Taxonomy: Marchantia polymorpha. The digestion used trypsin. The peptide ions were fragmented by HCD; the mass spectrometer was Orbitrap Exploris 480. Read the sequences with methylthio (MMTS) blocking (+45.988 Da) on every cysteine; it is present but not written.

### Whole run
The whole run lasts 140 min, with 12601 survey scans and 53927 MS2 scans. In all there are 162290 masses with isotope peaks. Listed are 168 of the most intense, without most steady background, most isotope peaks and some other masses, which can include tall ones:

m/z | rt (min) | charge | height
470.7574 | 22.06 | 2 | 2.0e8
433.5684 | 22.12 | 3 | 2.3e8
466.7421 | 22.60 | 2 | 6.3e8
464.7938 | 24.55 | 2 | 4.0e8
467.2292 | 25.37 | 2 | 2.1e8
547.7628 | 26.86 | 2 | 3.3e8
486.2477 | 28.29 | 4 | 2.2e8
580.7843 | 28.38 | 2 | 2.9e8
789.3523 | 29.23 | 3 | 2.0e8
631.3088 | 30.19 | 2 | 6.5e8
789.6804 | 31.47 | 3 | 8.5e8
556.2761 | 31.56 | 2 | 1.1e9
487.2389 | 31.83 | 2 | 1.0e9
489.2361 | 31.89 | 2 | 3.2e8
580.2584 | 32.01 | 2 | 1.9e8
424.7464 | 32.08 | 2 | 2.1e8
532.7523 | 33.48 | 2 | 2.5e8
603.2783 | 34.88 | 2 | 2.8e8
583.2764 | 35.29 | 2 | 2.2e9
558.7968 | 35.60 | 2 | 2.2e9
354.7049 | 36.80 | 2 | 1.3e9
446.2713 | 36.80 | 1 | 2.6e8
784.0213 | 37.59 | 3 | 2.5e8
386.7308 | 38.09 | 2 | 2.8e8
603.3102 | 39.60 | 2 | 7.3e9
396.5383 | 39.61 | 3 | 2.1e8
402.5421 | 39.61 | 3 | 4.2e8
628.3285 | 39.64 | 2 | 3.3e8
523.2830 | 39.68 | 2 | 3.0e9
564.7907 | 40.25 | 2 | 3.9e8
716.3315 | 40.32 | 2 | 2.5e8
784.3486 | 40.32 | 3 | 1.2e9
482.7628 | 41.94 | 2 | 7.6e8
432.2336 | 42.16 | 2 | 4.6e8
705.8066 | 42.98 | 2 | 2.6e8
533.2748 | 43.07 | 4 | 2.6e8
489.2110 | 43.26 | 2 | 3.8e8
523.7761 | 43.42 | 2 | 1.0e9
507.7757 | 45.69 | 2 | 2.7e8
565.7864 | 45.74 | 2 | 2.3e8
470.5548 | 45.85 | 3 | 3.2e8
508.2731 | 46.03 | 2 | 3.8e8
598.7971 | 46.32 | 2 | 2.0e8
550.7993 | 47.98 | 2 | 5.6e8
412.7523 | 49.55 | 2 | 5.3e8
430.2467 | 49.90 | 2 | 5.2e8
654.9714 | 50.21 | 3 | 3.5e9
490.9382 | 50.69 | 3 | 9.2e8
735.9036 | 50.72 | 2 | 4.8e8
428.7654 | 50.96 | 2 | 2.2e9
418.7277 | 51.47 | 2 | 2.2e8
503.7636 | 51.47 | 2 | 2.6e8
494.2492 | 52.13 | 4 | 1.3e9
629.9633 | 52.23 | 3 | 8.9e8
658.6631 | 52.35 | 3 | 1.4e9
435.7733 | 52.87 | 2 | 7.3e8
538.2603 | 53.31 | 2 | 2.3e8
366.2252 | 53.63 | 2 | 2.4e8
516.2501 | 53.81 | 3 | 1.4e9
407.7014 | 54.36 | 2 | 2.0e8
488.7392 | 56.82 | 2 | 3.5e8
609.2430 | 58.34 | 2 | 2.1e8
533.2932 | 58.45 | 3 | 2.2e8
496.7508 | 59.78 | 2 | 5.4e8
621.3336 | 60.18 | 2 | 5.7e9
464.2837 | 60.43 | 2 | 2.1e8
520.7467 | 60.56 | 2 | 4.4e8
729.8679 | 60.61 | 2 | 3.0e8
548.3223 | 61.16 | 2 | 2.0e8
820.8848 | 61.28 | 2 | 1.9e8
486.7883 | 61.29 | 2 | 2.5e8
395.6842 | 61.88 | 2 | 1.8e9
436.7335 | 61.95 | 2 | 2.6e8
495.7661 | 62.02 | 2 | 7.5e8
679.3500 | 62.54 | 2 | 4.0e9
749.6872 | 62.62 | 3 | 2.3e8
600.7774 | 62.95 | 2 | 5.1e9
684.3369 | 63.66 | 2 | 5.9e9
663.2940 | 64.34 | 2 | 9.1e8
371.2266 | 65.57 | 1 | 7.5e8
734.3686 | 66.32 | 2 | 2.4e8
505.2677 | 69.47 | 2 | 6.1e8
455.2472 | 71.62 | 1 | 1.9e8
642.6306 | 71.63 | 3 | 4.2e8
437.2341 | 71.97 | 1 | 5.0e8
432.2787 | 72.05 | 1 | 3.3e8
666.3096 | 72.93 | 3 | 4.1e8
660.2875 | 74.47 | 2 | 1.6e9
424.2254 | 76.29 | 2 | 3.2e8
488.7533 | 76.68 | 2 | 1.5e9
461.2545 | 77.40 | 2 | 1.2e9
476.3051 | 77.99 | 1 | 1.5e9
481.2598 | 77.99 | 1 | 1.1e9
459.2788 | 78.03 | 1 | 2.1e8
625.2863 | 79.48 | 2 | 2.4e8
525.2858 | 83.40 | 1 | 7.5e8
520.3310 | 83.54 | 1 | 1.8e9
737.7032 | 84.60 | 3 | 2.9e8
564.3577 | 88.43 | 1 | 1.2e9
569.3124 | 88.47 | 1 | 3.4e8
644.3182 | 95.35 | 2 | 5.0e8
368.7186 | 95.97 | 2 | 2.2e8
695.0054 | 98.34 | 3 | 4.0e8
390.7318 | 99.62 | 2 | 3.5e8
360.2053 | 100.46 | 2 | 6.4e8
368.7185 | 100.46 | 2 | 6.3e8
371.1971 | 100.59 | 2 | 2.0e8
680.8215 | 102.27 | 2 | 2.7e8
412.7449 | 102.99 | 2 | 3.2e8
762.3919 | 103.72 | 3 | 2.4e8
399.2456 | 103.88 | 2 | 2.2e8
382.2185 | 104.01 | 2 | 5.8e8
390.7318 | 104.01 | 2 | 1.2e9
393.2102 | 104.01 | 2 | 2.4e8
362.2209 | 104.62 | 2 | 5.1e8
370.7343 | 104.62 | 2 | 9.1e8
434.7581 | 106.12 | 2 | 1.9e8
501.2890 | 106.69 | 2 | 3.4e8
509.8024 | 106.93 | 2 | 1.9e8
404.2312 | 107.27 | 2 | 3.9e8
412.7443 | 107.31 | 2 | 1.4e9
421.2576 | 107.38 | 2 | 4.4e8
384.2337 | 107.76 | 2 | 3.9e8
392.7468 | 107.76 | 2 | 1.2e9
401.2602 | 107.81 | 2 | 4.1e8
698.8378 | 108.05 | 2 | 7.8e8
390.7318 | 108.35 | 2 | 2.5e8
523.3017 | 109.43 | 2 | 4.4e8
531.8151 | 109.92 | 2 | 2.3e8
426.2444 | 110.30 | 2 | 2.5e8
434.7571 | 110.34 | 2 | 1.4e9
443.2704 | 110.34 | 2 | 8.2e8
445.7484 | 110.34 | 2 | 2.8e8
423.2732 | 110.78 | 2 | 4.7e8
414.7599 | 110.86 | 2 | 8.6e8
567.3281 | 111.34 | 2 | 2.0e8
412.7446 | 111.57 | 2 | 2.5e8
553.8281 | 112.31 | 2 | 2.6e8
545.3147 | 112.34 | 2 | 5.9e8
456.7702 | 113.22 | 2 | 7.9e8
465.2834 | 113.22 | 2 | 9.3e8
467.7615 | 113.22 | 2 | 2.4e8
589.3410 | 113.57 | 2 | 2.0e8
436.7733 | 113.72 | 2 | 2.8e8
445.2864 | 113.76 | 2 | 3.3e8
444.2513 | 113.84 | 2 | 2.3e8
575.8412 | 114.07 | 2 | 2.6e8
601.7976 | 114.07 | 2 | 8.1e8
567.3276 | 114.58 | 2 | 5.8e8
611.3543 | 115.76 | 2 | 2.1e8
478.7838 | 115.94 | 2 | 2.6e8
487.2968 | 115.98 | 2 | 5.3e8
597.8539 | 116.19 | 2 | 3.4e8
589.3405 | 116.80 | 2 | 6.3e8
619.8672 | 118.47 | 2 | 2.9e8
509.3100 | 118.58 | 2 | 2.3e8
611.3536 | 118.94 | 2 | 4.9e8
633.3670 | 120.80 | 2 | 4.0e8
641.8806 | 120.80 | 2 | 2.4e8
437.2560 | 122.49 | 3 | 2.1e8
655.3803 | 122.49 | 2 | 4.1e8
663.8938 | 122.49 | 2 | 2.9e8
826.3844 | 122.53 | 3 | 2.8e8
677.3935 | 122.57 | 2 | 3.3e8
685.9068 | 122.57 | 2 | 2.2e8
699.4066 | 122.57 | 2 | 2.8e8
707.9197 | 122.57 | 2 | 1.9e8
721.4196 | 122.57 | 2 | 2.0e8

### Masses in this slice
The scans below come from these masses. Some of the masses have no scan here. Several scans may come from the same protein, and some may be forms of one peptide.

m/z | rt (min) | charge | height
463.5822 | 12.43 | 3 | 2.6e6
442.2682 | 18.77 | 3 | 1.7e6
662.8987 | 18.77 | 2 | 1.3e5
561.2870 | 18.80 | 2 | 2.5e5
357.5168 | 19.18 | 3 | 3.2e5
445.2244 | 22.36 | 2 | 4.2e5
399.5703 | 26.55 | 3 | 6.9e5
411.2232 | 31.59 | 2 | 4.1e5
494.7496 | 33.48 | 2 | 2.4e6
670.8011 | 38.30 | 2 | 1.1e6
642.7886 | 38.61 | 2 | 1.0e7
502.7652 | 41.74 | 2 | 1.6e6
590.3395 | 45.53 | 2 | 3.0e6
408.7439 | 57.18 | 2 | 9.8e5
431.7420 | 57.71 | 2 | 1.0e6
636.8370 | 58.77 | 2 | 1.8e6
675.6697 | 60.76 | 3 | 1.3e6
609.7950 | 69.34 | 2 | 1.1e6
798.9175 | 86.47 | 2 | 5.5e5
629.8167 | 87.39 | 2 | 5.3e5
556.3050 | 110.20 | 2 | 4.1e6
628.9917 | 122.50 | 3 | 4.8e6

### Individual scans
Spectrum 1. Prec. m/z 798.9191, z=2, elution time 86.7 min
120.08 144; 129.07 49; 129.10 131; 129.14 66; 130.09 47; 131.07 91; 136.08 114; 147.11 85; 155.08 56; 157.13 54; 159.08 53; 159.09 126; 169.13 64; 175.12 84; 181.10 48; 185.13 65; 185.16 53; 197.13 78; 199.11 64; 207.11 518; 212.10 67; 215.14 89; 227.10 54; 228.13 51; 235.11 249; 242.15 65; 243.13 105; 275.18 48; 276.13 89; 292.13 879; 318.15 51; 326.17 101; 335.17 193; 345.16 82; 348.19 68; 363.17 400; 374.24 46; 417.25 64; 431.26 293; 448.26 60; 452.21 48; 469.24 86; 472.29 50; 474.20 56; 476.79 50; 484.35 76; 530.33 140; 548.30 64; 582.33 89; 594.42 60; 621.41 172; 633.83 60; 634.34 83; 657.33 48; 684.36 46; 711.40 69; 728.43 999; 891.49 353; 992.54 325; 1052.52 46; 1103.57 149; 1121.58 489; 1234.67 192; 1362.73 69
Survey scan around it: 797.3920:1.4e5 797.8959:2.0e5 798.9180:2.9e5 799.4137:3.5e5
What each peak is: [(147.11, "y1 +K"), (374.24, "y3 +NL"), (431.26, "y4 +G"), (530.33, "y5 +V"), (728.43, "y7 +PT"), (891.49, "y8 +Y"), (992.54, "y9 +T"), (1121.58, "y10 +E"), (1234.67, "y11 +I"), (1362.73, "y13 +GA"), (235.11, "b2 +SF"), (292.13, "b3 +G"), (363.17, "b4 +A"), (129.10, "y1-H2O"), (130.09, "y1-NH3"), (711.40, "y7-NH3"), (1103.57, "y10-H2O"), (345.16, "b4-H2O"), (207.11, "a2"), (335.17, "a4"), (129.07, "internal-GA"), (157.13, "internal-AI-CO"), (181.10, "internal-PT-H2O"), (185.13, "internal-AI"), (199.11, "internal-PT"), (215.14, "internal-IE-CO"), (228.13, "internal-NL"), (242.15, "internal-GAI"), (243.13, "internal-IE"), (276.13, "internal-FGA"), (469.24, "internal-PTVGN"), (582.33, "internal-PTVGNL"), (120.08, "immonium F"), (136.08, "immonium Y")]
Suggested sequence: SFGAIETYPTVGNLK
Estimated probability: 0.99
Protein: Uncharacterized protein (Mp_1g01130, A0AAF6AK76)

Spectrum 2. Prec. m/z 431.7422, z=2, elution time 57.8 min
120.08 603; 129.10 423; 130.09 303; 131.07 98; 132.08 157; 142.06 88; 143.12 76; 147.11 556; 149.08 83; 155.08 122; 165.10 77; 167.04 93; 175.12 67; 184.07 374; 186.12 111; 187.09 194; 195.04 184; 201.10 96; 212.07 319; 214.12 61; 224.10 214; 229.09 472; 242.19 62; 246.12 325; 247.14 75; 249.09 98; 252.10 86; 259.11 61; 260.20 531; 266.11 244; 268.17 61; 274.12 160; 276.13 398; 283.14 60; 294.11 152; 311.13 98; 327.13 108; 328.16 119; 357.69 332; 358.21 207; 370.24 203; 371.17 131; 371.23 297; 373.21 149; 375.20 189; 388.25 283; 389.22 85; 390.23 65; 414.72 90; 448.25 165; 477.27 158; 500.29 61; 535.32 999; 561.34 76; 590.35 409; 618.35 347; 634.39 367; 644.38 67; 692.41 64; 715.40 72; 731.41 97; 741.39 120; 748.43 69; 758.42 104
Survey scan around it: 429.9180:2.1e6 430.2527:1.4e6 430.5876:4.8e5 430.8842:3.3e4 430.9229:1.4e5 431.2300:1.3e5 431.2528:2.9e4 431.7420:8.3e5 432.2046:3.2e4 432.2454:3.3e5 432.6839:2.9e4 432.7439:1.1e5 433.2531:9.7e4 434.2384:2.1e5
What each peak is: [(147.11, "y1 +K"), (260.20, "y2 +L"), (388.25, "y3 +Q"), (535.32, "y4 +F"), (268.17, "y4++"), (634.39, "y5 +V"), (748.43, "y6 +N"), (229.09, "b2 +NN"), (328.16, "b3 +V"), (129.10, "y1-H2O"), (130.09, "y1-NH3"), (242.19, "y2-H2O"), (370.24, "y3-H2O"), (371.23, "y3-NH3"), (731.41, "y6-NH3"), (212.07, "b2-NH3"), (311.13, "b3-NH3"), (201.10, "a2"), (186.12, "internal-NV-CO"), (214.12, "internal-NV"), (247.14, "internal-VF"), (276.13, "internal-FQ"), (375.20, "internal-VFQ"), (389.22, "internal-FQL"), (120.08, "immonium F")]
Suggested sequence: NNVFQLK
Estimated probability: 0.99
Protein: Small ribosomal subunit protein bS1m (RPS1, P26863)

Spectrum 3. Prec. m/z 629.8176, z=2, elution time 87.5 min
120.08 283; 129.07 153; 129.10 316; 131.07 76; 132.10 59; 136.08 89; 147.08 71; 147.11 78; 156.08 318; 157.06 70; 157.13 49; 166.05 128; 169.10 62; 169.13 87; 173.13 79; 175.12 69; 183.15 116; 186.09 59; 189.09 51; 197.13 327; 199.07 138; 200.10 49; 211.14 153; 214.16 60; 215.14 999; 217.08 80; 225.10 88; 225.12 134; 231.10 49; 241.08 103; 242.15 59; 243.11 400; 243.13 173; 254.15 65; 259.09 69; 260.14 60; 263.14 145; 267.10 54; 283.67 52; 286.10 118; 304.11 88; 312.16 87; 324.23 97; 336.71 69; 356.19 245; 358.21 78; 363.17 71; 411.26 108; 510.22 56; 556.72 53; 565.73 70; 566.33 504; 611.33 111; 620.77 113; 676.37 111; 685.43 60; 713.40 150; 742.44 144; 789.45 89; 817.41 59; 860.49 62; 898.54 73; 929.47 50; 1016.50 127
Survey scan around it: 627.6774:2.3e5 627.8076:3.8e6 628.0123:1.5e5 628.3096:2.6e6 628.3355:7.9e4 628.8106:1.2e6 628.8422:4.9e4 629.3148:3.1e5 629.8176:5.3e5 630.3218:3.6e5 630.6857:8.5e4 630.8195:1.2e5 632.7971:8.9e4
What each peak is: [(156.08, "y1 +H"), (243.11, "y2 +S"), (356.19, "y3 +I"), (566.33, "y5 +PI"), (283.67, "y5++"), (713.40, "y6 +F"), (929.47, "y8 +SE"), (1016.50, "y9 +S"), (243.13, "b2 +EI"), (225.10, "y2-H2O"), (225.12, "b2-H2O"), (312.16, "b3-H2O"), (215.14, "a2"), (183.15, "internal-PI-CO"), (189.09, "internal-SE-CO"), (199.07, "internal-SE-H2O"), (211.14, "internal-PI"), (217.08, "internal-SE"), (286.10, "internal-SSE-H2O"), (304.11, "internal-SSE"), (324.23, "internal-PII"), (358.21, "internal-FPI"), (411.26, "internal-PIIS"), (120.08, "immonium F")]
Suggested sequence: EISSEFPIISH
Estimated probability: 0.99
Protein: Uncharacterized protein (Mp_1g01130, A0AAF6AK76)

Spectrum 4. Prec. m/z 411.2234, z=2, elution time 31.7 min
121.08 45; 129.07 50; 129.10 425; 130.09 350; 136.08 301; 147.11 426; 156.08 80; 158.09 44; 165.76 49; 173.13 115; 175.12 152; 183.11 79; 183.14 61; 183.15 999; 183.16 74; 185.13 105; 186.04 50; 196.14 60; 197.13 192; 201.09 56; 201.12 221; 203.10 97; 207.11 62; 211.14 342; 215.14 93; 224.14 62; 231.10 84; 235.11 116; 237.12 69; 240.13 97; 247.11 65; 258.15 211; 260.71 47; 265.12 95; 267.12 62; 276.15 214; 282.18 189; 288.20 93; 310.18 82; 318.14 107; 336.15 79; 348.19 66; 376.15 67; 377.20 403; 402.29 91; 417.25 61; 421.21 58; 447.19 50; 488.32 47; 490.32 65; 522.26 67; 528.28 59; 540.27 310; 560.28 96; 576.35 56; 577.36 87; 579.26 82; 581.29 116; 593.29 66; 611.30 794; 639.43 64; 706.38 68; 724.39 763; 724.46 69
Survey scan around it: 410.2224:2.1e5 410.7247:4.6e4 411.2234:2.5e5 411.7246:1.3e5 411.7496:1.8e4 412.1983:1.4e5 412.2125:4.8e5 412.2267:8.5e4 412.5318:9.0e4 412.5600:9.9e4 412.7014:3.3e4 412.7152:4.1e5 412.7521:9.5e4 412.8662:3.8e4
What each peak is: [(147.11, "y1 +K"), (276.15, "y2 +E"), (377.20, "y3 +T"), (540.27, "y4 +Y"), (611.30, "y5 +A"), (724.39, "y6 +L"), (211.14, "b2 +PL"), (282.18, "b3 +A"), (129.10, "y1-H2O"), (130.09, "y1-NH3"), (258.15, "y2-H2O"), (522.26, "y4-H2O"), (593.29, "y5-H2O"), (706.38, "y6-H2O"), (528.28, "b5-H2O"), (183.15, "a2"), (185.13, "internal-LA"), (203.10, "internal-TE-CO"), (207.11, "internal-AY-CO"), (231.10, "internal-TE"), (235.11, "internal-AY"), (237.12, "internal-YT-CO"), (247.11, "internal-YT-H2O"), (265.12, "internal-YT"), (318.14, "internal-AYT-H2O"), (336.15, "internal-AYT"), (348.19, "internal-LAY"), (136.08, "immonium Y")]
Suggested sequence: PLAYTEK
Estimated probability: 0.99
Protein: Small ribosomal subunit protein bS1m (RPS1, P26863)

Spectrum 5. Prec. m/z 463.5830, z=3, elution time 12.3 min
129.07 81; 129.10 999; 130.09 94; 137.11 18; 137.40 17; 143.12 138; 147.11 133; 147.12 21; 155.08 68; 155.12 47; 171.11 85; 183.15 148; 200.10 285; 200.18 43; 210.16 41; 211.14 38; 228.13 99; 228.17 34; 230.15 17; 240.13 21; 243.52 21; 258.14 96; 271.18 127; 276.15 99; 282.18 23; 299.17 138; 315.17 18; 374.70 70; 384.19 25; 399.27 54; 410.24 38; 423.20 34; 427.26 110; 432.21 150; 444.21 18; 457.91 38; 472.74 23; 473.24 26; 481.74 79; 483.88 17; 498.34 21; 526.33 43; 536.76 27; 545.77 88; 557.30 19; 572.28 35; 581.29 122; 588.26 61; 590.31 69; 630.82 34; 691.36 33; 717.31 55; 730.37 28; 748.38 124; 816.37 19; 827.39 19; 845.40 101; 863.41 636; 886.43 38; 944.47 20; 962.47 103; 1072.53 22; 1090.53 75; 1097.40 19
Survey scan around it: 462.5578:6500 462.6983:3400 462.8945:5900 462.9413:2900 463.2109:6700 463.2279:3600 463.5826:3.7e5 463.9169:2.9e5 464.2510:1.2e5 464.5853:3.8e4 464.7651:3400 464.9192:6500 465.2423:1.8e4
What each peak is: [(147.11, "y1 +K"), (962.47, "y8"), (481.74, "y8++"), (1090.53, "y9 +Q"), (545.77, "y9++"), (581.29, "y10++ +A"), (630.82, "y11++ +V"), (228.17, "b2 +KV"), (427.26, "b4 +AQ"), (572.28, "b10++"), (129.10, "y1-H2O"), (130.09, "y1-NH3"), (944.47, "y8-H2O"), (472.74, "y8-H2O++"), (473.24, "y8-NH3++"), (1072.53, "y9-H2O"), (536.76, "y9-H2O++"), (210.16, "b2-H2O"), (211.14, "b2-NH3"), (282.18, "b3-NH3"), (410.24, "b4-NH3"), (200.18, "a2"), (399.27, "a4"), (457.91, "parent-NH3+++"), (299.17, "internal-VAQ")]
Suggested sequence: KVAQLEEDVMVK
Estimated probability: 0.60
Protein: Uncharacterized protein (AXG93_2566s1160, A0A176VCS7), if the peptide is right

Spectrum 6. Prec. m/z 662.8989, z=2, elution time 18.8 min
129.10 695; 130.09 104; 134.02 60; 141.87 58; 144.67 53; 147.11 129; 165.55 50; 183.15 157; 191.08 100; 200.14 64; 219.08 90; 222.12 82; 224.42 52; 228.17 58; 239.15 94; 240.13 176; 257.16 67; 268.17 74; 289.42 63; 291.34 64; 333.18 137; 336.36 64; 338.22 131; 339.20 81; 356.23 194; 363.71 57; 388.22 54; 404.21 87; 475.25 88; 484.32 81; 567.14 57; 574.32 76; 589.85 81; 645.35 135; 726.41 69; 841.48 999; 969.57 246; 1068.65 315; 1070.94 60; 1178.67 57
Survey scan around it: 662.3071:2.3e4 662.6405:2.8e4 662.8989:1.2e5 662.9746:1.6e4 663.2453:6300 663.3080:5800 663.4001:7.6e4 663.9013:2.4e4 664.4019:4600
What each peak is: [(147.11, "y1 +K"), (333.18, "y3 +GE"), (404.21, "y4 +A"), (475.25, "y5 +A"), (574.32, "y6 +V"), (645.35, "y7 +A"), (841.48, "y9 +PV"), (969.57, "y10 +K"), (1068.65, "y11 +V"), (257.16, "b2 +KQ"), (356.23, "b3 +V"), (484.32, "b4 +K"), (1178.67, "b12"), (589.85, "b12++"), (129.10, "y1-H2O"), (130.09, "y1-NH3"), (726.41, "y8-H2O"), (363.71, "y8-H2O++"), (239.15, "b2-H2O"), (240.13, "b2-NH3"), (338.22, "b3-H2O"), (339.20, "b3-NH3"), (228.17, "internal-VK"), (268.17, "internal-PVA")]
Suggested sequence: KQVKPVAVAAGEK
Estimated probability: 0.99
Protein: Uncharacterized protein (Mp_3g18960, A0AAF6B2D4)

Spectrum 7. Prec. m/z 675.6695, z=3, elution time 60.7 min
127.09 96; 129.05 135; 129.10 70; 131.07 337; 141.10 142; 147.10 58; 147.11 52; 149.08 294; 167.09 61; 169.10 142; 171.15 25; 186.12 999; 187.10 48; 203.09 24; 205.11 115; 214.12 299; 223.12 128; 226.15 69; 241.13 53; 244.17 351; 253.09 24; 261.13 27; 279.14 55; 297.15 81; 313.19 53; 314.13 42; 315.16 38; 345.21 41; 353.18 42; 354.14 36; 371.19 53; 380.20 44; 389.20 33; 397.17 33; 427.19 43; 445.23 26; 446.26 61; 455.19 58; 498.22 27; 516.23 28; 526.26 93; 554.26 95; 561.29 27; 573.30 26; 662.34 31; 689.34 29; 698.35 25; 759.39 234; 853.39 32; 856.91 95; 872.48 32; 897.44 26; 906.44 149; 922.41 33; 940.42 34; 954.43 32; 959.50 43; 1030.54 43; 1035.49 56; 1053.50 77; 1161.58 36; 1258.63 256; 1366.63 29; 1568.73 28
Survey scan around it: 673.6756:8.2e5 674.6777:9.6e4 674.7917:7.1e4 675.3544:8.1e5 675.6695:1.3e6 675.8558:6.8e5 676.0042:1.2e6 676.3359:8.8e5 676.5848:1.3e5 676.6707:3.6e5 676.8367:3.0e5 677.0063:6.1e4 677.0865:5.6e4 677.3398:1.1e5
What each peak is: [(147.11, "y1 +K"), (244.17, "y2 +P"), (345.21, "y3 +T"), (446.26, "y4 +T"), (561.29, "y5 +D"), (662.34, "y6 +T"), (759.39, "y7 +P"), (380.20, "y7++"), (872.48, "y8 +L"), (959.50, "y9 +S"), (1030.54, "y10 +A"), (1161.58, "y11 +M"), (1258.63, "y12 +P"), (698.35, "y13++ +H"), (856.91, "y16++ +TTD"), (906.44, "y17++ +V"), (214.12, "b2 +NV"), (313.19, "b3 +V"), (129.10, "y1-H2O"), (226.15, "y2-H2O"), (371.19, "y7-H2O++"), (689.34, "y13-H2O++"), (897.44, "y17-H2O++"), (186.12, "a2"), (253.09, "internal-DH"), (314.13, "internal-PTD"), (354.14, "internal-TDH"), (455.19, "internal-TTDH"), (516.23, "internal-PTDTT")]
Suggested sequence: NVVTTDHPMASLPTDTTPK
Estimated probability: 0.99
Protein: Uncharacterized protein (Mp_1g01130, A0AAF6AK76)

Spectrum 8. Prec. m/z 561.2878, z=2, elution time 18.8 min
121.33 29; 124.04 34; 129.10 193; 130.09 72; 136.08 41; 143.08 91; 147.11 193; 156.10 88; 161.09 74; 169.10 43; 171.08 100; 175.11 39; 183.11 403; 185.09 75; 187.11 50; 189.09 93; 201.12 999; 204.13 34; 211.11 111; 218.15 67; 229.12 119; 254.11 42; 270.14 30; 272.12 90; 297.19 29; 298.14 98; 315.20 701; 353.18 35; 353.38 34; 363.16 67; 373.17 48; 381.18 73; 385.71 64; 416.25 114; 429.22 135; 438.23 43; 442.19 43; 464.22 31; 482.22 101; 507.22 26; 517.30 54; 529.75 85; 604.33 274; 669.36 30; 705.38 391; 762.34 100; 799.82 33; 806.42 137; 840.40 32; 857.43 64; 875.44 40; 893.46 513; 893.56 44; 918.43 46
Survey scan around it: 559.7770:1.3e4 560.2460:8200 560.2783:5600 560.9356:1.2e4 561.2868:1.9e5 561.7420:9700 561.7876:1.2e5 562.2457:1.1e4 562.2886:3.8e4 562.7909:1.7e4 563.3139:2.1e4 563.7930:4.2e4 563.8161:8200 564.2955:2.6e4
What each peak is: [(147.11, "y1 +K"), (218.15, "y2 +A"), (315.20, "y3 +P"), (416.25, "y4 +T"), (517.30, "y5 +T"), (604.33, "y6 +S"), (705.38, "y7 +T"), (806.42, "y8 +T"), (893.46, "y9 +S"), (229.12, "b2 +EV"), (129.10, "y1-H2O"), (130.09, "y1-NH3"), (297.19, "y3-H2O"), (438.23, "y9-H2O++"), (211.11, "b2-H2O"), (298.14, "b3-H2O"), (201.12, "a2"), (161.09, "internal-ST-CO"), (169.10, "internal-PA"), (171.08, "internal-ST-H2O"), (187.11, "internal-VS"), (189.09, "internal-ST"), (270.14, "internal-TPA")]
Suggested sequence: EVSTTSTTPAK
Estimated probability: 0.99
Protein: Uncharacterized protein (Mp_1g01130, A0AAF6AK76)

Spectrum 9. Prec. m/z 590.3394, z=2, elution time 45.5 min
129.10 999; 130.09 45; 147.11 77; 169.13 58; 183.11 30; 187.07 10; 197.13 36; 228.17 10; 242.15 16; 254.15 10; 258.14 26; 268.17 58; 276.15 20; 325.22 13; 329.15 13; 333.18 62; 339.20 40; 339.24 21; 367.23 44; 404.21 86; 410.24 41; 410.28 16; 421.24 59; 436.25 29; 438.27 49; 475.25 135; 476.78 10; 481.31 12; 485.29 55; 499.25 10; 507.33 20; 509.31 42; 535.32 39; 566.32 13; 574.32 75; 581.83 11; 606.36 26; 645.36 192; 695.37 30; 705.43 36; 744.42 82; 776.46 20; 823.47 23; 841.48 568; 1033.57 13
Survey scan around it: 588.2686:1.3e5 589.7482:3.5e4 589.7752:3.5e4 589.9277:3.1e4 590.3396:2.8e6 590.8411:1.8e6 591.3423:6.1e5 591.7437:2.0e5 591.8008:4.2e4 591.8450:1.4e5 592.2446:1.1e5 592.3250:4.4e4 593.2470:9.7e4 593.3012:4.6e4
Against scan 6, the neutral mass is about 145.12 Da lighter. Shared peaks include that scan's y1, y3, y4, y5, y6, y7 and y9. Shifted by that mass: that scan's b4 to 339.20 (b3 here), b12 to 1033.57 (b11 here).
What each peak is: [(147.11, "y1 +K"), (276.15, "y2 +E"), (333.18, "y3 +G"), (404.21, "y4 +A"), (475.25, "y5 +A"), (574.32, "y6 +V"), (645.36, "y7 +A"), (744.42, "y8 +V"), (841.48, "y9 +P"), (421.24, "y9++"), (485.29, "y10++ +K"), (339.20, "b3 +(-17.03)-QVK"), (436.25, "b4 +P"), (535.32, "b5 +V"), (606.36, "b6 +A"), (705.43, "b7 +V"), (776.46, "b8 +A"), (1033.57, "b11 +AGE"), (129.10, "y1-H2O"), (130.09, "y1-NH3"), (258.14, "y2-H2O"), (823.47, "y9-H2O"), (476.78, "y10-NH3++"), (183.11, "a2"), (507.33, "a5"), (581.83, "parent-NH3++"), (169.13, "internal-PV-CO"), (187.07, "internal-GE"), (197.13, "internal-PV"), (228.17, "internal-VK"), (242.15, "internal-AVA"), (268.17, "internal-PVA"), (325.22, "internal-VKP"), (329.15, "internal-AAGE"), (367.23, "internal-PVAV"), (438.27, "internal-PVAVA"), (509.31, "internal-PVAVAA")]
Suggested sequence: (-17.03)-QVKPVAVAAGEK
Estimated probability: 0.99
Protein: Uncharacterized protein (Mp_3g18960, A0AAF6B2D4)

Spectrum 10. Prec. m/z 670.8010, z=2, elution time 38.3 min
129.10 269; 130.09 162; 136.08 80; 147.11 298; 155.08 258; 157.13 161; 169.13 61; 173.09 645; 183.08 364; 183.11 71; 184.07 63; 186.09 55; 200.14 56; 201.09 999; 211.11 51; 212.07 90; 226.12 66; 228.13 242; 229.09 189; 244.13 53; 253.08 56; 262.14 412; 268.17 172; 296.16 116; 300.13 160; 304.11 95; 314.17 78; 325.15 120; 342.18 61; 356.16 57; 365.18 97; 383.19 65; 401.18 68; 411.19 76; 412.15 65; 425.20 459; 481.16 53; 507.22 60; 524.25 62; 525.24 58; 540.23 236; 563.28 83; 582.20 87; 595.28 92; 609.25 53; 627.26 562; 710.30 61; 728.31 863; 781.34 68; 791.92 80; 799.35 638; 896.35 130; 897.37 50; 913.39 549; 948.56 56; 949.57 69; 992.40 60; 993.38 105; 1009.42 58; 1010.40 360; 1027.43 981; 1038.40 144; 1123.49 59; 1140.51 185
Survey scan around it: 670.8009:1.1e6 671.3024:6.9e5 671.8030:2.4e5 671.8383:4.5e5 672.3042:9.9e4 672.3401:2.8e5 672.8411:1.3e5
What each peak is: [(147.11, "y1 +K"), (262.14, "y2 +D"), (425.20, "y3 +Y"), (540.23, "y4 +D"), (627.26, "y5 +S"), (728.31, "y6 +T"), (799.35, "y7 +A"), (913.39, "y8 +N"), (1027.43, "y9 +N"), (1140.51, "y10 +I"), (201.09, "b2 +EA"), (314.17, "b3 +I"), (129.10, "y1-H2O"), (130.09, "y1-NH3"), (244.13, "y2-H2O"), (609.25, "y5-H2O"), (710.30, "y6-H2O"), (781.34, "y7-H2O"), (896.35, "y8-NH3"), (1009.42, "y9-H2O"), (1010.40, "y9-NH3"), (1123.49, "y10-NH3"), (183.08, "b2-H2O"), (296.16, "b3-H2O"), (411.19, "b4-NH3"), (524.25, "b5-H2O"), (525.24, "b5-NH3"), (595.28, "b6-H2O"), (173.09, "a2"), (186.09, "internal-NA"), (200.14, "internal-IN-CO"), (228.13, "internal-IN"), (229.09, "internal-NN"), (300.13, "internal-NNA"), (304.11, "internal-TSD"), (342.18, "internal-INN"), (401.18, "internal-NNAT"), (481.16, "internal-SDYD"), (136.08, "immonium Y")]
Suggested sequence: EAINNATSDYDK
Estimated probability: 0.99
Protein: Uncharacterized protein (AXG93_2619s1100, A0A176VMT4)

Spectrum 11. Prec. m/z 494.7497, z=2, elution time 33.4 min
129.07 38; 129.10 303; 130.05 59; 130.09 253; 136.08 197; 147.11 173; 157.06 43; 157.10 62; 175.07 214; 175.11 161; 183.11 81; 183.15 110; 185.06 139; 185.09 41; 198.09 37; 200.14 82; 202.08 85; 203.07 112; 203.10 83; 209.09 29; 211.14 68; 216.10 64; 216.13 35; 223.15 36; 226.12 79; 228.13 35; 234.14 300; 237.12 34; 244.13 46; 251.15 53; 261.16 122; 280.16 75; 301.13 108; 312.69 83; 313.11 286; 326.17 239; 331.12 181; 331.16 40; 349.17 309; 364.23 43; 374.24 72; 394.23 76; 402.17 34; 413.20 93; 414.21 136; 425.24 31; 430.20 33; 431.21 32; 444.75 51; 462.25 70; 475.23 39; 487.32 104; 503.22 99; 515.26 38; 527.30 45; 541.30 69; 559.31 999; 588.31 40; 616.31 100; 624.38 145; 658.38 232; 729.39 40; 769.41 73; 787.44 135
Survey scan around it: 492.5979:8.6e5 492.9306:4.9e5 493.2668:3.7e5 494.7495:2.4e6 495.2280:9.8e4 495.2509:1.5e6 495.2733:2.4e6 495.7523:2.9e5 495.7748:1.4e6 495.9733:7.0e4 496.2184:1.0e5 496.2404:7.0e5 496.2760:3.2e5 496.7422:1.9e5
What each peak is: [(147.11, "y1 +K"), (234.14, "y2 +S"), (349.17, "y3 +D"), (462.25, "y4 +I"), (559.31, "y5 +P"), (280.16, "y5++"), (658.38, "y6 +V"), (203.07, "b2 +DS"), (331.12, "b3 +Q"), (430.20, "b4 +V"), (129.10, "y1-H2O"), (130.09, "y1-NH3"), (216.13, "y2-H2O"), (331.16, "y3-H2O"), (541.30, "y5-H2O"), (769.41, "y7-NH3"), (185.06, "b2-H2O"), (313.11, "b3-H2O"), (175.07, "a2"), (183.15, "internal-PI-CO"), (198.09, "internal-SQ-H2O"), (200.14, "internal-QV-CO"), (211.14, "internal-PI"), (216.10, "internal-SQ"), (228.13, "internal-QV"), (326.17, "internal-PID"), (413.20, "internal-PIDS"), (425.24, "internal-VPID")]
Suggested sequence: DSQVPIDSK
Estimated probability: 0.99
Protein: Uncharacterized protein (Mp_1g01130, A0AAF6AK76)
Further peaks fit a co-eluting peptide: TTYHLINK/2 at m/z 495.27, with b2 203.10, y2 261.16, y3 374.24, y4 487.32, b4 503.22, b5 616.31, y5 624.38, b6 729.39, y6 787.44

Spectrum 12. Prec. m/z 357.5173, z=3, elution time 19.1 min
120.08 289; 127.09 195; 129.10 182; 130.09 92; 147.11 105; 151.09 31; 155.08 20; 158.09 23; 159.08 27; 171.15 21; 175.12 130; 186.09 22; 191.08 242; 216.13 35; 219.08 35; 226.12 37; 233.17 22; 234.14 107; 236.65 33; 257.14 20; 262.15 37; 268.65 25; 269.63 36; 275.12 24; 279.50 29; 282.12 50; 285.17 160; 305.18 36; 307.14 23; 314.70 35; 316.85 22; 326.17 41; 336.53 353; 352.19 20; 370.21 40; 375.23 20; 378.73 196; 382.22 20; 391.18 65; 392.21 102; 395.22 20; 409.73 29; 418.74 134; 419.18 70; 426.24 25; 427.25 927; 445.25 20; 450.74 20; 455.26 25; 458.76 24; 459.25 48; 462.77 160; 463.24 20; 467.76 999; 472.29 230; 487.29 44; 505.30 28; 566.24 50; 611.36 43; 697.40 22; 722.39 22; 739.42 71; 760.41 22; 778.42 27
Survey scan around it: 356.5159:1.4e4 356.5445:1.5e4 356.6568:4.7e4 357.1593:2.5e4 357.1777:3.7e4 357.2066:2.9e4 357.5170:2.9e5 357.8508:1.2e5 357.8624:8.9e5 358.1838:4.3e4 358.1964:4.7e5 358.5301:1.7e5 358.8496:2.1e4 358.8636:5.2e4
What each peak is: [(147.11, "y1 +K"), (234.14, "y2 +S"), (305.18, "y3 +A"), (392.21, "y4 +S"), (505.30, "y5 +L"), (395.22, "y7++ +HF"), (282.12, "b3 +GSH"), (419.18, "b4 +H"), (566.24, "b5 +F"), (129.10, "y1-H2O"), (130.09, "y1-NH3"), (216.13, "y2-H2O"), (487.29, "y5-H2O"), (391.18, "a4"), (120.08, "immonium F")]
Suggested sequence: GSHHFLSASK
Estimated probability: 0.99
Protein: Uncharacterized protein (Mp_1g01130, A0AAF6AK76)

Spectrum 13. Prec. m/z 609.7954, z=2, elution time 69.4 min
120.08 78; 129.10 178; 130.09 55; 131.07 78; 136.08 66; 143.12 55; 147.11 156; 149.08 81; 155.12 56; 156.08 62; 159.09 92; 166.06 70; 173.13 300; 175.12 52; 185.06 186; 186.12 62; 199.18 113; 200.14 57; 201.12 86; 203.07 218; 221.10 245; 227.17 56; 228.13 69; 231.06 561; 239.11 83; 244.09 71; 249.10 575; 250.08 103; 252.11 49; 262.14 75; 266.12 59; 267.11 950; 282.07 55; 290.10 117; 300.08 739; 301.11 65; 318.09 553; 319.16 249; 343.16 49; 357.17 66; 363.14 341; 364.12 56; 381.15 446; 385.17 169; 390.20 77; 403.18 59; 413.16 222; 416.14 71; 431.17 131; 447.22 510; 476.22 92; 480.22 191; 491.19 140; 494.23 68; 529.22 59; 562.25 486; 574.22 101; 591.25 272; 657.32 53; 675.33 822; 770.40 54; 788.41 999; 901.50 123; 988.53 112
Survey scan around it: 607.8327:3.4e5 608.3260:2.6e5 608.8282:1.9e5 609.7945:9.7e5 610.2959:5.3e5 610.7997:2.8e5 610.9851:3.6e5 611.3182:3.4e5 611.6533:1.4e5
What each peak is: [(147.11, "y1 +K"), (262.14, "y2 +D"), (319.16, "y3 +G"), (390.20, "y4 +A"), (447.22, "y5 +G"), (562.25, "y6 +D"), (675.33, "y7 +L"), (788.41, "y8 +I"), (901.50, "y9 +I"), (988.53, "y10 +S"), (231.06, "b2 +DD"), (318.09, "b3 +S"), (431.17, "b4 +I"), (129.10, "y1-H2O"), (130.09, "y1-NH3"), (657.32, "y7-H2O"), (770.40, "y8-H2O"), (300.08, "b3-H2O"), (413.16, "b4-H2O"), (203.07, "a2"), (290.10, "a3"), (403.18, "a4"), (173.13, "internal-SI-CO"), (199.18, "internal-II-CO"), (201.12, "internal-SI"), (227.17, "internal-II"), (244.09, "internal-DGA"), (301.11, "internal-DGAG"), (357.17, "internal-LDGA")]
Suggested sequence: DDSIILDGAGDK
Estimated probability: 0.99
Protein: Uncharacterized protein (AXG93_2619s1100, A0A176VMT4)

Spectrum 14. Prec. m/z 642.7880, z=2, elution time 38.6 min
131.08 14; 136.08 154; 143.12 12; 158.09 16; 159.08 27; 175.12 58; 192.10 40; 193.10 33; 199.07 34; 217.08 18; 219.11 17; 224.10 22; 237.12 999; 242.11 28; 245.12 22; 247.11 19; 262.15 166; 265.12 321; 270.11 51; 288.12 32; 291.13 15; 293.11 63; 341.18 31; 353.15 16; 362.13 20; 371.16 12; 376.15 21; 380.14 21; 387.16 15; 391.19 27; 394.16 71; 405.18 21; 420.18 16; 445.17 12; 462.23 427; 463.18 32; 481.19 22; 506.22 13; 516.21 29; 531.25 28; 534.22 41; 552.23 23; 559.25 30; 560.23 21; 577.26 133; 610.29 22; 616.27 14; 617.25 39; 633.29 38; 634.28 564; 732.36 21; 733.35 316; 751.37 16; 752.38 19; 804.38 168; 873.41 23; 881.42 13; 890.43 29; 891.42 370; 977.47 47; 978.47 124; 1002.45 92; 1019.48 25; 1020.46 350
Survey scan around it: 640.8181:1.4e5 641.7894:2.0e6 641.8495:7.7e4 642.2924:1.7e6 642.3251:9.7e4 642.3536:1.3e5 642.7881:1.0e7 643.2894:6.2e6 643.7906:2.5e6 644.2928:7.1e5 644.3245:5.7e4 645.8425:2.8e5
What each peak is: -
Suggested sequence: no peptide assigned

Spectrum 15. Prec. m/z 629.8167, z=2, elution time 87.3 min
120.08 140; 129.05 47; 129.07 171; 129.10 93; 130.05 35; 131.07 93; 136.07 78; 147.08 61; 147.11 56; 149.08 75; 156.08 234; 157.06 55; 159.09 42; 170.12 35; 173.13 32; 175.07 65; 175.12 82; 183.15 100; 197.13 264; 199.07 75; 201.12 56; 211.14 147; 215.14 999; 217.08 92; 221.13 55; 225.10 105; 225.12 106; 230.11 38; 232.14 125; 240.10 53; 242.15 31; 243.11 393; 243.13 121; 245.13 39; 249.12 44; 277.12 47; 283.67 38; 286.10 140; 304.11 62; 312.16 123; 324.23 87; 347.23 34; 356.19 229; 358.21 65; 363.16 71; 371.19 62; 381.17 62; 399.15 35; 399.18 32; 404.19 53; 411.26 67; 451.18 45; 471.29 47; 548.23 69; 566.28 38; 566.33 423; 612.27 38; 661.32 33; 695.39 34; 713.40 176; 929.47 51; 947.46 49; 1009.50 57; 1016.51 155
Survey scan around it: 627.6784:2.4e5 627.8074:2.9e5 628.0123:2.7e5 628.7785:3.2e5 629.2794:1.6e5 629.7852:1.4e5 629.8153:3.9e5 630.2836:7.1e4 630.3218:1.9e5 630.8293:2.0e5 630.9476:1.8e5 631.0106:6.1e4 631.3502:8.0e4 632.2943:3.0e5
The same precursor as scan 3 and at about the same time. The peaks in common include that scan's y1, y2, y3, y5, y5++, y6, y8 and y9.
What each peak is: [(156.08, "y1 +H"), (243.11, "y2 +S"), (356.19, "y3 +I"), (566.33, "y5 +PI"), (283.67, "y5++"), (713.40, "y6 +F"), (929.47, "y8 +SE"), (1016.51, "y9 +S"), (243.13, "b2 +EI"), (225.10, "y2-H2O"), (695.39, "y6-H2O"), (225.12, "b2-H2O"), (312.16, "b3-H2O"), (399.18, "b4-H2O"), (215.14, "a2"), (147.08, "internal-SS-CO"), (157.06, "internal-SS-H2O"), (173.13, "internal-IS-CO"), (175.07, "internal-SS"), (183.15, "internal-PI-CO"), (199.07, "internal-SE-H2O"), (201.12, "internal-IS"), (211.14, "internal-PI"), (217.08, "internal-SE"), (245.13, "internal-FP"), (249.12, "internal-EF-CO"), (277.12, "internal-EF"), (286.10, "internal-SSE-H2O"), (304.11, "internal-SSE"), (324.23, "internal-PII"), (358.21, "internal-FPI"), (411.26, "internal-PIIS"), (451.18, "internal-SSEF"), (471.29, "internal-FPII"), (120.08, "immonium F")]
Suggested sequence: EISSEFPIISH
Estimated probability: 0.99
Protein: Uncharacterized protein (Mp_1g01130, A0AAF6AK76)

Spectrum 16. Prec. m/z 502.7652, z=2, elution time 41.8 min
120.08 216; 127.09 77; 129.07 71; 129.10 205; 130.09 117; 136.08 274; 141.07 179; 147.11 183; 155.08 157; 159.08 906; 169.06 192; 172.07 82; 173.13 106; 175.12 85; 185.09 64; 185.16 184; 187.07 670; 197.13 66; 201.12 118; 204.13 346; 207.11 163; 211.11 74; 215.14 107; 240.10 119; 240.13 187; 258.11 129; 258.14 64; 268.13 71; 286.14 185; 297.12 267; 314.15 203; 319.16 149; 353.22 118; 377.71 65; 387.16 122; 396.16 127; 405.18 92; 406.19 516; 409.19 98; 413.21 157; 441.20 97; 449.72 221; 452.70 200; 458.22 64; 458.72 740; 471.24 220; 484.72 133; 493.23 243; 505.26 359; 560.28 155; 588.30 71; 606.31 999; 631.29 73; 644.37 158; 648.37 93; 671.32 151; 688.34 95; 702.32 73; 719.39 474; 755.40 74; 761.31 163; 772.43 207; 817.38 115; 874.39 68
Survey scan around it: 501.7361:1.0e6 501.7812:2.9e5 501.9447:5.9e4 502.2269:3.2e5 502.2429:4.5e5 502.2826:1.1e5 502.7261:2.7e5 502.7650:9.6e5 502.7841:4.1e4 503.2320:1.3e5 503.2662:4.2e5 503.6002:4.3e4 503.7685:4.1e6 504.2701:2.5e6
What each peak is: [(147.11, "y1 +K"), (204.13, "y2 +G"), (319.16, "y3 +D"), (406.19, "y4 +S"), (505.26, "y5 +V"), (606.31, "y6 +T"), (719.39, "y7 +I"), (187.07, "b2 +EG"), (286.14, "b3 +V"), (129.10, "y1-H2O"), (130.09, "y1-NH3"), (588.30, "y6-H2O"), (169.06, "b2-H2O"), (268.13, "b3-H2O"), (159.08, "a2"), (258.14, "a3"), (173.13, "internal-TV-CO"), (197.13, "internal-IT-H2O"), (201.12, "internal-TV"), (215.14, "internal-IT")]
Suggested sequence: EGVITVSDGK
Estimated probability: 0.99
Protein: Uncharacterized protein (AXG93_2619s1100, A0A176VMT4)

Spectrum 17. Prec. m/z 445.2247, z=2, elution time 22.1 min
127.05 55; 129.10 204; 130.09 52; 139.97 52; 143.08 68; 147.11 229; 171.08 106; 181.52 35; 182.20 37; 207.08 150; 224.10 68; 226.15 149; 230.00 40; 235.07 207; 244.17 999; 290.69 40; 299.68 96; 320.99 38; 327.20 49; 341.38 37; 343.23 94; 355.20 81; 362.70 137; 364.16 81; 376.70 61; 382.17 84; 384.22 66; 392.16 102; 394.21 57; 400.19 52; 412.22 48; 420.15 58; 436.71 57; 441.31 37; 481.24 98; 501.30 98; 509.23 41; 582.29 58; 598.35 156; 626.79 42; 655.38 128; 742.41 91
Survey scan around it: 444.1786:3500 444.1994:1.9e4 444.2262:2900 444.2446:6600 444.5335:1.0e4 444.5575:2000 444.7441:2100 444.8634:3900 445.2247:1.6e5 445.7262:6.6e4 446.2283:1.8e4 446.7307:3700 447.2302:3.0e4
What each peak is: [(147.11, "y1 +K"), (244.17, "y2 +P"), (343.23, "y3 +V"), (501.30, "y5 +SA"), (598.35, "y6 +P"), (299.68, "y6++"), (655.38, "y7 +G"), (742.41, "y8 +S"), (235.07, "b2 +M(+15.99)S"), (129.10, "y1-H2O"), (130.09, "y1-NH3"), (226.15, "y2-H2O"), (362.70, "y8-H2O++"), (171.08, "b2-CH4SO"), (582.29, "b7-CH4SO"), (207.08, "a2"), (436.71, "parent-NH3++"), (355.20, "internal-PSAV")]
Suggested sequence: M(+15.99)SGPSAVPK
Estimated probability: 0.99
Protein: Uncharacterized protein (Mp_1g01130, A0AAF6AK76)

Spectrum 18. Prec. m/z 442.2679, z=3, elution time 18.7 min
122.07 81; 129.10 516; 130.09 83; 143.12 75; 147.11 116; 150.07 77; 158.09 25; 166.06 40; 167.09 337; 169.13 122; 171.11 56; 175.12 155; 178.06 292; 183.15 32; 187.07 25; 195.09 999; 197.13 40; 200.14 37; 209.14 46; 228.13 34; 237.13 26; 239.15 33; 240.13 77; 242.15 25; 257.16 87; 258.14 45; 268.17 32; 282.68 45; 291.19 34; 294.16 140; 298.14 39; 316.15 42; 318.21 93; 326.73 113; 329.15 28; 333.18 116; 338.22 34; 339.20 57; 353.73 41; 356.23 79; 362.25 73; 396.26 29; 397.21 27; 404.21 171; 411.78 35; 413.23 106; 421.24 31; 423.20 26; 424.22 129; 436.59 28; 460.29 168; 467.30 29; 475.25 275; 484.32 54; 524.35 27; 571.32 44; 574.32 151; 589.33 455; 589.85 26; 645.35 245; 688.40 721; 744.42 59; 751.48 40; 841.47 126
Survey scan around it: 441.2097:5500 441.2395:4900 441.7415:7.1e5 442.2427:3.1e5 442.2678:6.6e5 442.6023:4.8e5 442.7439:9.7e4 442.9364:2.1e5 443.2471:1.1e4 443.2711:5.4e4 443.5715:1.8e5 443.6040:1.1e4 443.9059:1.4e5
Same neutral mass as scan 6, at another charge and at about the same time. The peaks in common include scan 6's b12++, y1, y3, y4, y5, y6, y7 and y9.
What each peak is: [(147.11, "y1 +K"), (333.18, "y3 +GE"), (167.09, "y3++"), (404.21, "y4 +A"), (475.25, "y5 +A"), (574.32, "y6 +V"), (645.35, "y7 +A"), (744.42, "y8 +V"), (841.47, "y9 +P"), (421.24, "y9++"), (257.16, "b2 +KQ"), (356.23, "b3 +V"), (484.32, "b4 +K"), (291.19, "b5++ +P"), (751.48, "b7 +VA"), (589.85, "b12++"), (129.10, "y1-H2O"), (130.09, "y1-NH3"), (258.14, "y2-H2O"), (316.15, "y3-NH3"), (239.15, "b2-H2O"), (240.13, "b2-NH3"), (338.22, "b3-H2O"), (339.20, "b3-NH3"), (467.30, "b4-NH3"), (282.68, "b5-NH3++"), (436.59, "parent-NH3+++"), (242.15, "internal-AVA"), (268.17, "internal-PVA"), (329.15, "internal-AAGE"), (396.26, "internal-KPVA")]
Suggested sequence: KQVKPVAVAAGEK
Estimated probability: 0.99
Protein: Uncharacterized protein (Mp_3g18960, A0AAF6B2D4)
Further peaks fit a co-eluting peptide: GHVESVVR/2 at m/z 441.74, with y1 175.12, b2 195.09, b3 294.16, b4 423.20, y4 460.29, y5 589.33, y6 688.40

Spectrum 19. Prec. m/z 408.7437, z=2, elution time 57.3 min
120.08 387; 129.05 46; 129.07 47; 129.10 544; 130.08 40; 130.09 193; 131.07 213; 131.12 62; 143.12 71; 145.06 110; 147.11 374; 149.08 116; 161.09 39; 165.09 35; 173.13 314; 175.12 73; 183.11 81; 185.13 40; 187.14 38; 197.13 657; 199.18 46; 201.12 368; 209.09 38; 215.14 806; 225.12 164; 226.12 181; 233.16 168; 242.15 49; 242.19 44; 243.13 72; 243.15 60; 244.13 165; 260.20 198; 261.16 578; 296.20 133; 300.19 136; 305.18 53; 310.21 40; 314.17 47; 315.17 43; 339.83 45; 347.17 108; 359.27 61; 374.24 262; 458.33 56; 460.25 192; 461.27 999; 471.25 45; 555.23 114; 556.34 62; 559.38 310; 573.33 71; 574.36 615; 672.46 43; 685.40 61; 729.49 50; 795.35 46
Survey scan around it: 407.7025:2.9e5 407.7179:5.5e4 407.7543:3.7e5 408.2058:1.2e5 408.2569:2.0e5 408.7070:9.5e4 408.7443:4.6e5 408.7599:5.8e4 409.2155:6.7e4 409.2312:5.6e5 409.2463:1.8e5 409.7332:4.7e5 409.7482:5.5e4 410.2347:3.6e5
What each peak is: [(147.11, "y1 +K"), (261.16, "y2 +N"), (374.24, "y3 +L"), (461.27, "y4 +S"), (574.36, "y5 +L"), (243.13, "b2 +EL"), (129.10, "y1-H2O"), (130.09, "y1-NH3"), (243.15, "y2-H2O"), (244.13, "y2-NH3"), (225.12, "b2-H2O"), (215.14, "a2"), (173.13, "internal-LS-CO"), (183.11, "internal-LS-H2O"), (201.12, "internal-LS")]
Suggested sequence: ELLSLNK
Estimated probability: 0.98
Protein: Uncharacterized protein (Mp_1g01130, A0AAF6AK76)

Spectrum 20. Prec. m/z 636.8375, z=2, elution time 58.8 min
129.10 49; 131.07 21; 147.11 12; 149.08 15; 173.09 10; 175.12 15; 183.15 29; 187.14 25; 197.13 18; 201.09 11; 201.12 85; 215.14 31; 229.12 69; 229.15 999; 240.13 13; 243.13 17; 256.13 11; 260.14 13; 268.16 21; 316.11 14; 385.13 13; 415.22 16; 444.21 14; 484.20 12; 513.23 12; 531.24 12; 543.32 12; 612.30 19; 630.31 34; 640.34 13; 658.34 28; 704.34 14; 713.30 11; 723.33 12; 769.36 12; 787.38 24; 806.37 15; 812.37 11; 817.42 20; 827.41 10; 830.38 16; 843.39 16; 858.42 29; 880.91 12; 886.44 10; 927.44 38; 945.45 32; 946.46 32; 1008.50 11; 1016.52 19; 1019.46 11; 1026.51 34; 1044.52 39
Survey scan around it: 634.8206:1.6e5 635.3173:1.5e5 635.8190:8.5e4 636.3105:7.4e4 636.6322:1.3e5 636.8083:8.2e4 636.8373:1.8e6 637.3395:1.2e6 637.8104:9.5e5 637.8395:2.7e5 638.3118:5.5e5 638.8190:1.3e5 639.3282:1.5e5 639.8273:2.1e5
What each peak is: [(229.15, "y2 +PL"), (215.14, "b2 +LT"), (415.22, "b4 +AE"), (658.34, "b6 +KD"), (787.38, "b7 +E"), (858.42, "b8 +A"), (945.45, "b9 +S"), (1044.52, "b10 +V"), (197.13, "b2-H2O"), (268.16, "b3-H2O"), (640.34, "b6-H2O"), (927.44, "b9-H2O"), (1026.51, "b10-H2O"), (187.14, "a2"), (1016.52, "a10"), (173.09, "internal-TA"), (201.09, "internal-AE"), (316.11, "internal-DEA"), (444.21, "internal-AEKD"), (946.46, "b9 isotope")]
Suggested sequence: LTAEKDEASVPL
Estimated probability: 0.99
Protein: Uncharacterized protein (Mp_1g01130, A0AAF6AK76)

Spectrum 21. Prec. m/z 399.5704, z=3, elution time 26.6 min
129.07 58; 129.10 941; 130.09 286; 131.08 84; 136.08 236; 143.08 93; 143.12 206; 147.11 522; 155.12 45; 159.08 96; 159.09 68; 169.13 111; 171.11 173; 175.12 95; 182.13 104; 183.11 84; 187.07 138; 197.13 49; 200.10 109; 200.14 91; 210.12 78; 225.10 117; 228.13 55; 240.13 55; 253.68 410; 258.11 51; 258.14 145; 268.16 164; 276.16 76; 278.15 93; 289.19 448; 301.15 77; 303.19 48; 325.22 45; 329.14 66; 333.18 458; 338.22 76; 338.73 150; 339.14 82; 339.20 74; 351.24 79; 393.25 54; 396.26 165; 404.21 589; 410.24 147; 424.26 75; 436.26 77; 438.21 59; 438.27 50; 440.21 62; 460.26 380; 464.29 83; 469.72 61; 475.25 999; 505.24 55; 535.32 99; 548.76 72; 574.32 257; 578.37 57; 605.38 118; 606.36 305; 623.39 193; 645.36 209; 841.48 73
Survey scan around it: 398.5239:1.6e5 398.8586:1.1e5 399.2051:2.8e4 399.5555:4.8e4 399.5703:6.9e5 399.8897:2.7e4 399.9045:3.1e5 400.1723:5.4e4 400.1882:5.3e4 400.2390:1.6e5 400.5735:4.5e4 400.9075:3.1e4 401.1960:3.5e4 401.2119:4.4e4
Compared with scan 9, the neutral mass is about 17.03 Da heavier. The peaks in common include that scan's y1, y2, y3, y4, y5, y6, y7 and y9. Moved by the same mass: that scan's b6 to 623.39.
What each peak is: [(147.11, "y1 +K"), (276.16, "y2 +E"), (333.18, "y3 +G"), (404.21, "y4 +A"), (475.25, "y5 +A"), (574.32, "y6 +V"), (645.36, "y7 +A"), (841.48, "y9 +PV"), (228.13, "b2 +QV"), (623.39, "b6"), (129.10, "y1-H2O"), (130.09, "y1-NH3"), (258.14, "y2-H2O"), (210.12, "b2-H2O"), (338.22, "b3-H2O"), (339.20, "b3-NH3"), (436.26, "b4-NH3"), (535.32, "b5-NH3"), (268.16, "b5-NH3++"), (605.38, "b6-H2O"), (606.36, "b6-NH3"), (303.19, "b6-H2O++"), (200.14, "a2"), (129.07, "internal-AG"), (143.08, "internal-AA"), (143.12, "internal-VA-CO"), (159.08, "internal-GE-CO"), (169.13, "internal-PV-CO"), (171.11, "internal-VA"), (187.07, "internal-GE"), (197.13, "internal-PV"), (200.10, "internal-AAG"), (258.11, "internal-AGE"), (325.22, "internal-VKP"), (329.14, "internal-AAGE"), (396.26, "internal-KPVA"), (438.27, "internal-PVAVA")]
Suggested sequence: QVKPVAVAAGEK
Estimated probability: 0.99
Protein: Uncharacterized protein (Mp_3g18960, A0AAF6B2D4)

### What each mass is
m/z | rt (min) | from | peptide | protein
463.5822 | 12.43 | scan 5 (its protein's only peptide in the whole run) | KVAQLEEDVMVK (uncertain) | Uncharacterized protein (A0A176VCS7), if the peptide is right (rests on one peptide)
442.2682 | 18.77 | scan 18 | KQVKPVAVAAGEK | Uncharacterized protein (A0AAF6B2D4)
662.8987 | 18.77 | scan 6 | KQVKPVAVAAGEK | Uncharacterized protein (A0AAF6B2D4)
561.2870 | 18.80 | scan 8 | EVSTTSTTPAK | Uncharacterized protein (A0AAF6AK76)
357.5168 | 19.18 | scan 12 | GSHHFLSASK | Uncharacterized protein (A0AAF6AK76)
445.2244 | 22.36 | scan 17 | M(+15.99)SGPSAVPK | Uncharacterized protein (A0AAF6AK76)
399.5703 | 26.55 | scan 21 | QVKPVAVAAGEK | Uncharacterized protein (A0AAF6B2D4)
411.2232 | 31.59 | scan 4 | PLAYTEK | RPS1
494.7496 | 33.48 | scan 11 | DSQVPIDSK | Uncharacterized protein (A0AAF6AK76)
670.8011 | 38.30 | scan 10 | EAINNATSDYDK | Uncharacterized protein (A0A176VMT4)
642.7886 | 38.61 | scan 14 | unknown | -
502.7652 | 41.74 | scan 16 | EGVITVSDGK | Uncharacterized protein (A0A176VMT4)
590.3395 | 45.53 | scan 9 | (-17.03)-QVKPVAVAAGEK | Uncharacterized protein (A0AAF6B2D4)
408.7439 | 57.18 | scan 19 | ELLSLNK | Uncharacterized protein (A0AAF6AK76)
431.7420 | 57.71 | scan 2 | NNVFQLK | RPS1
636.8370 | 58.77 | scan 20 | LTAEKDEASVPL | Uncharacterized protein (A0AAF6AK76)
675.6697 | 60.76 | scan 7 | NVVTTDHPMASLPTDTTPK | Uncharacterized protein (A0AAF6AK76)
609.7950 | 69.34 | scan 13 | DDSIILDGAGDK | Uncharacterized protein (A0A176VMT4)
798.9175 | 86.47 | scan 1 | SFGAIETYPTVGNLK | Uncharacterized protein (A0AAF6AK76)
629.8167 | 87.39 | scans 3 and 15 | EISSEFPIISH | Uncharacterized protein (A0AAF6AK76)
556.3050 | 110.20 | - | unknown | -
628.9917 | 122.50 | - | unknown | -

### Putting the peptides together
- Scans 1, 3, 7, 8, 11, 12, 15, 17, 19 and 20: 9 peptides of Uncharacterized protein (Mp_1g01130, A0AAF6AK76). These scans cover residues 1237-1245, 1268-1295, 1311-1317, 1338-1347, 1373-1383, 1387-1401, 1408-1419 and 1477-1487 of its 1532 residues.
- Scans 2 and 4: 2 peptides of Small ribosomal subunit protein bS1m (RPS1, P26863). These scans cover residues 229-235 and 246-252 of its 270 residues.
- Scans 6, 9, 18 and 21: 2 peptides of Uncharacterized protein (Mp_3g18960, A0AAF6B2D4). These scans cover residues 170-182 of its 313 residues.
- Scans 10, 13 and 16: 3 peptides of Uncharacterized protein (AXG93_2619s1100, A0A176VMT4). These scans cover residues 205-214, 361-372 and 384-395 of its 600 residues.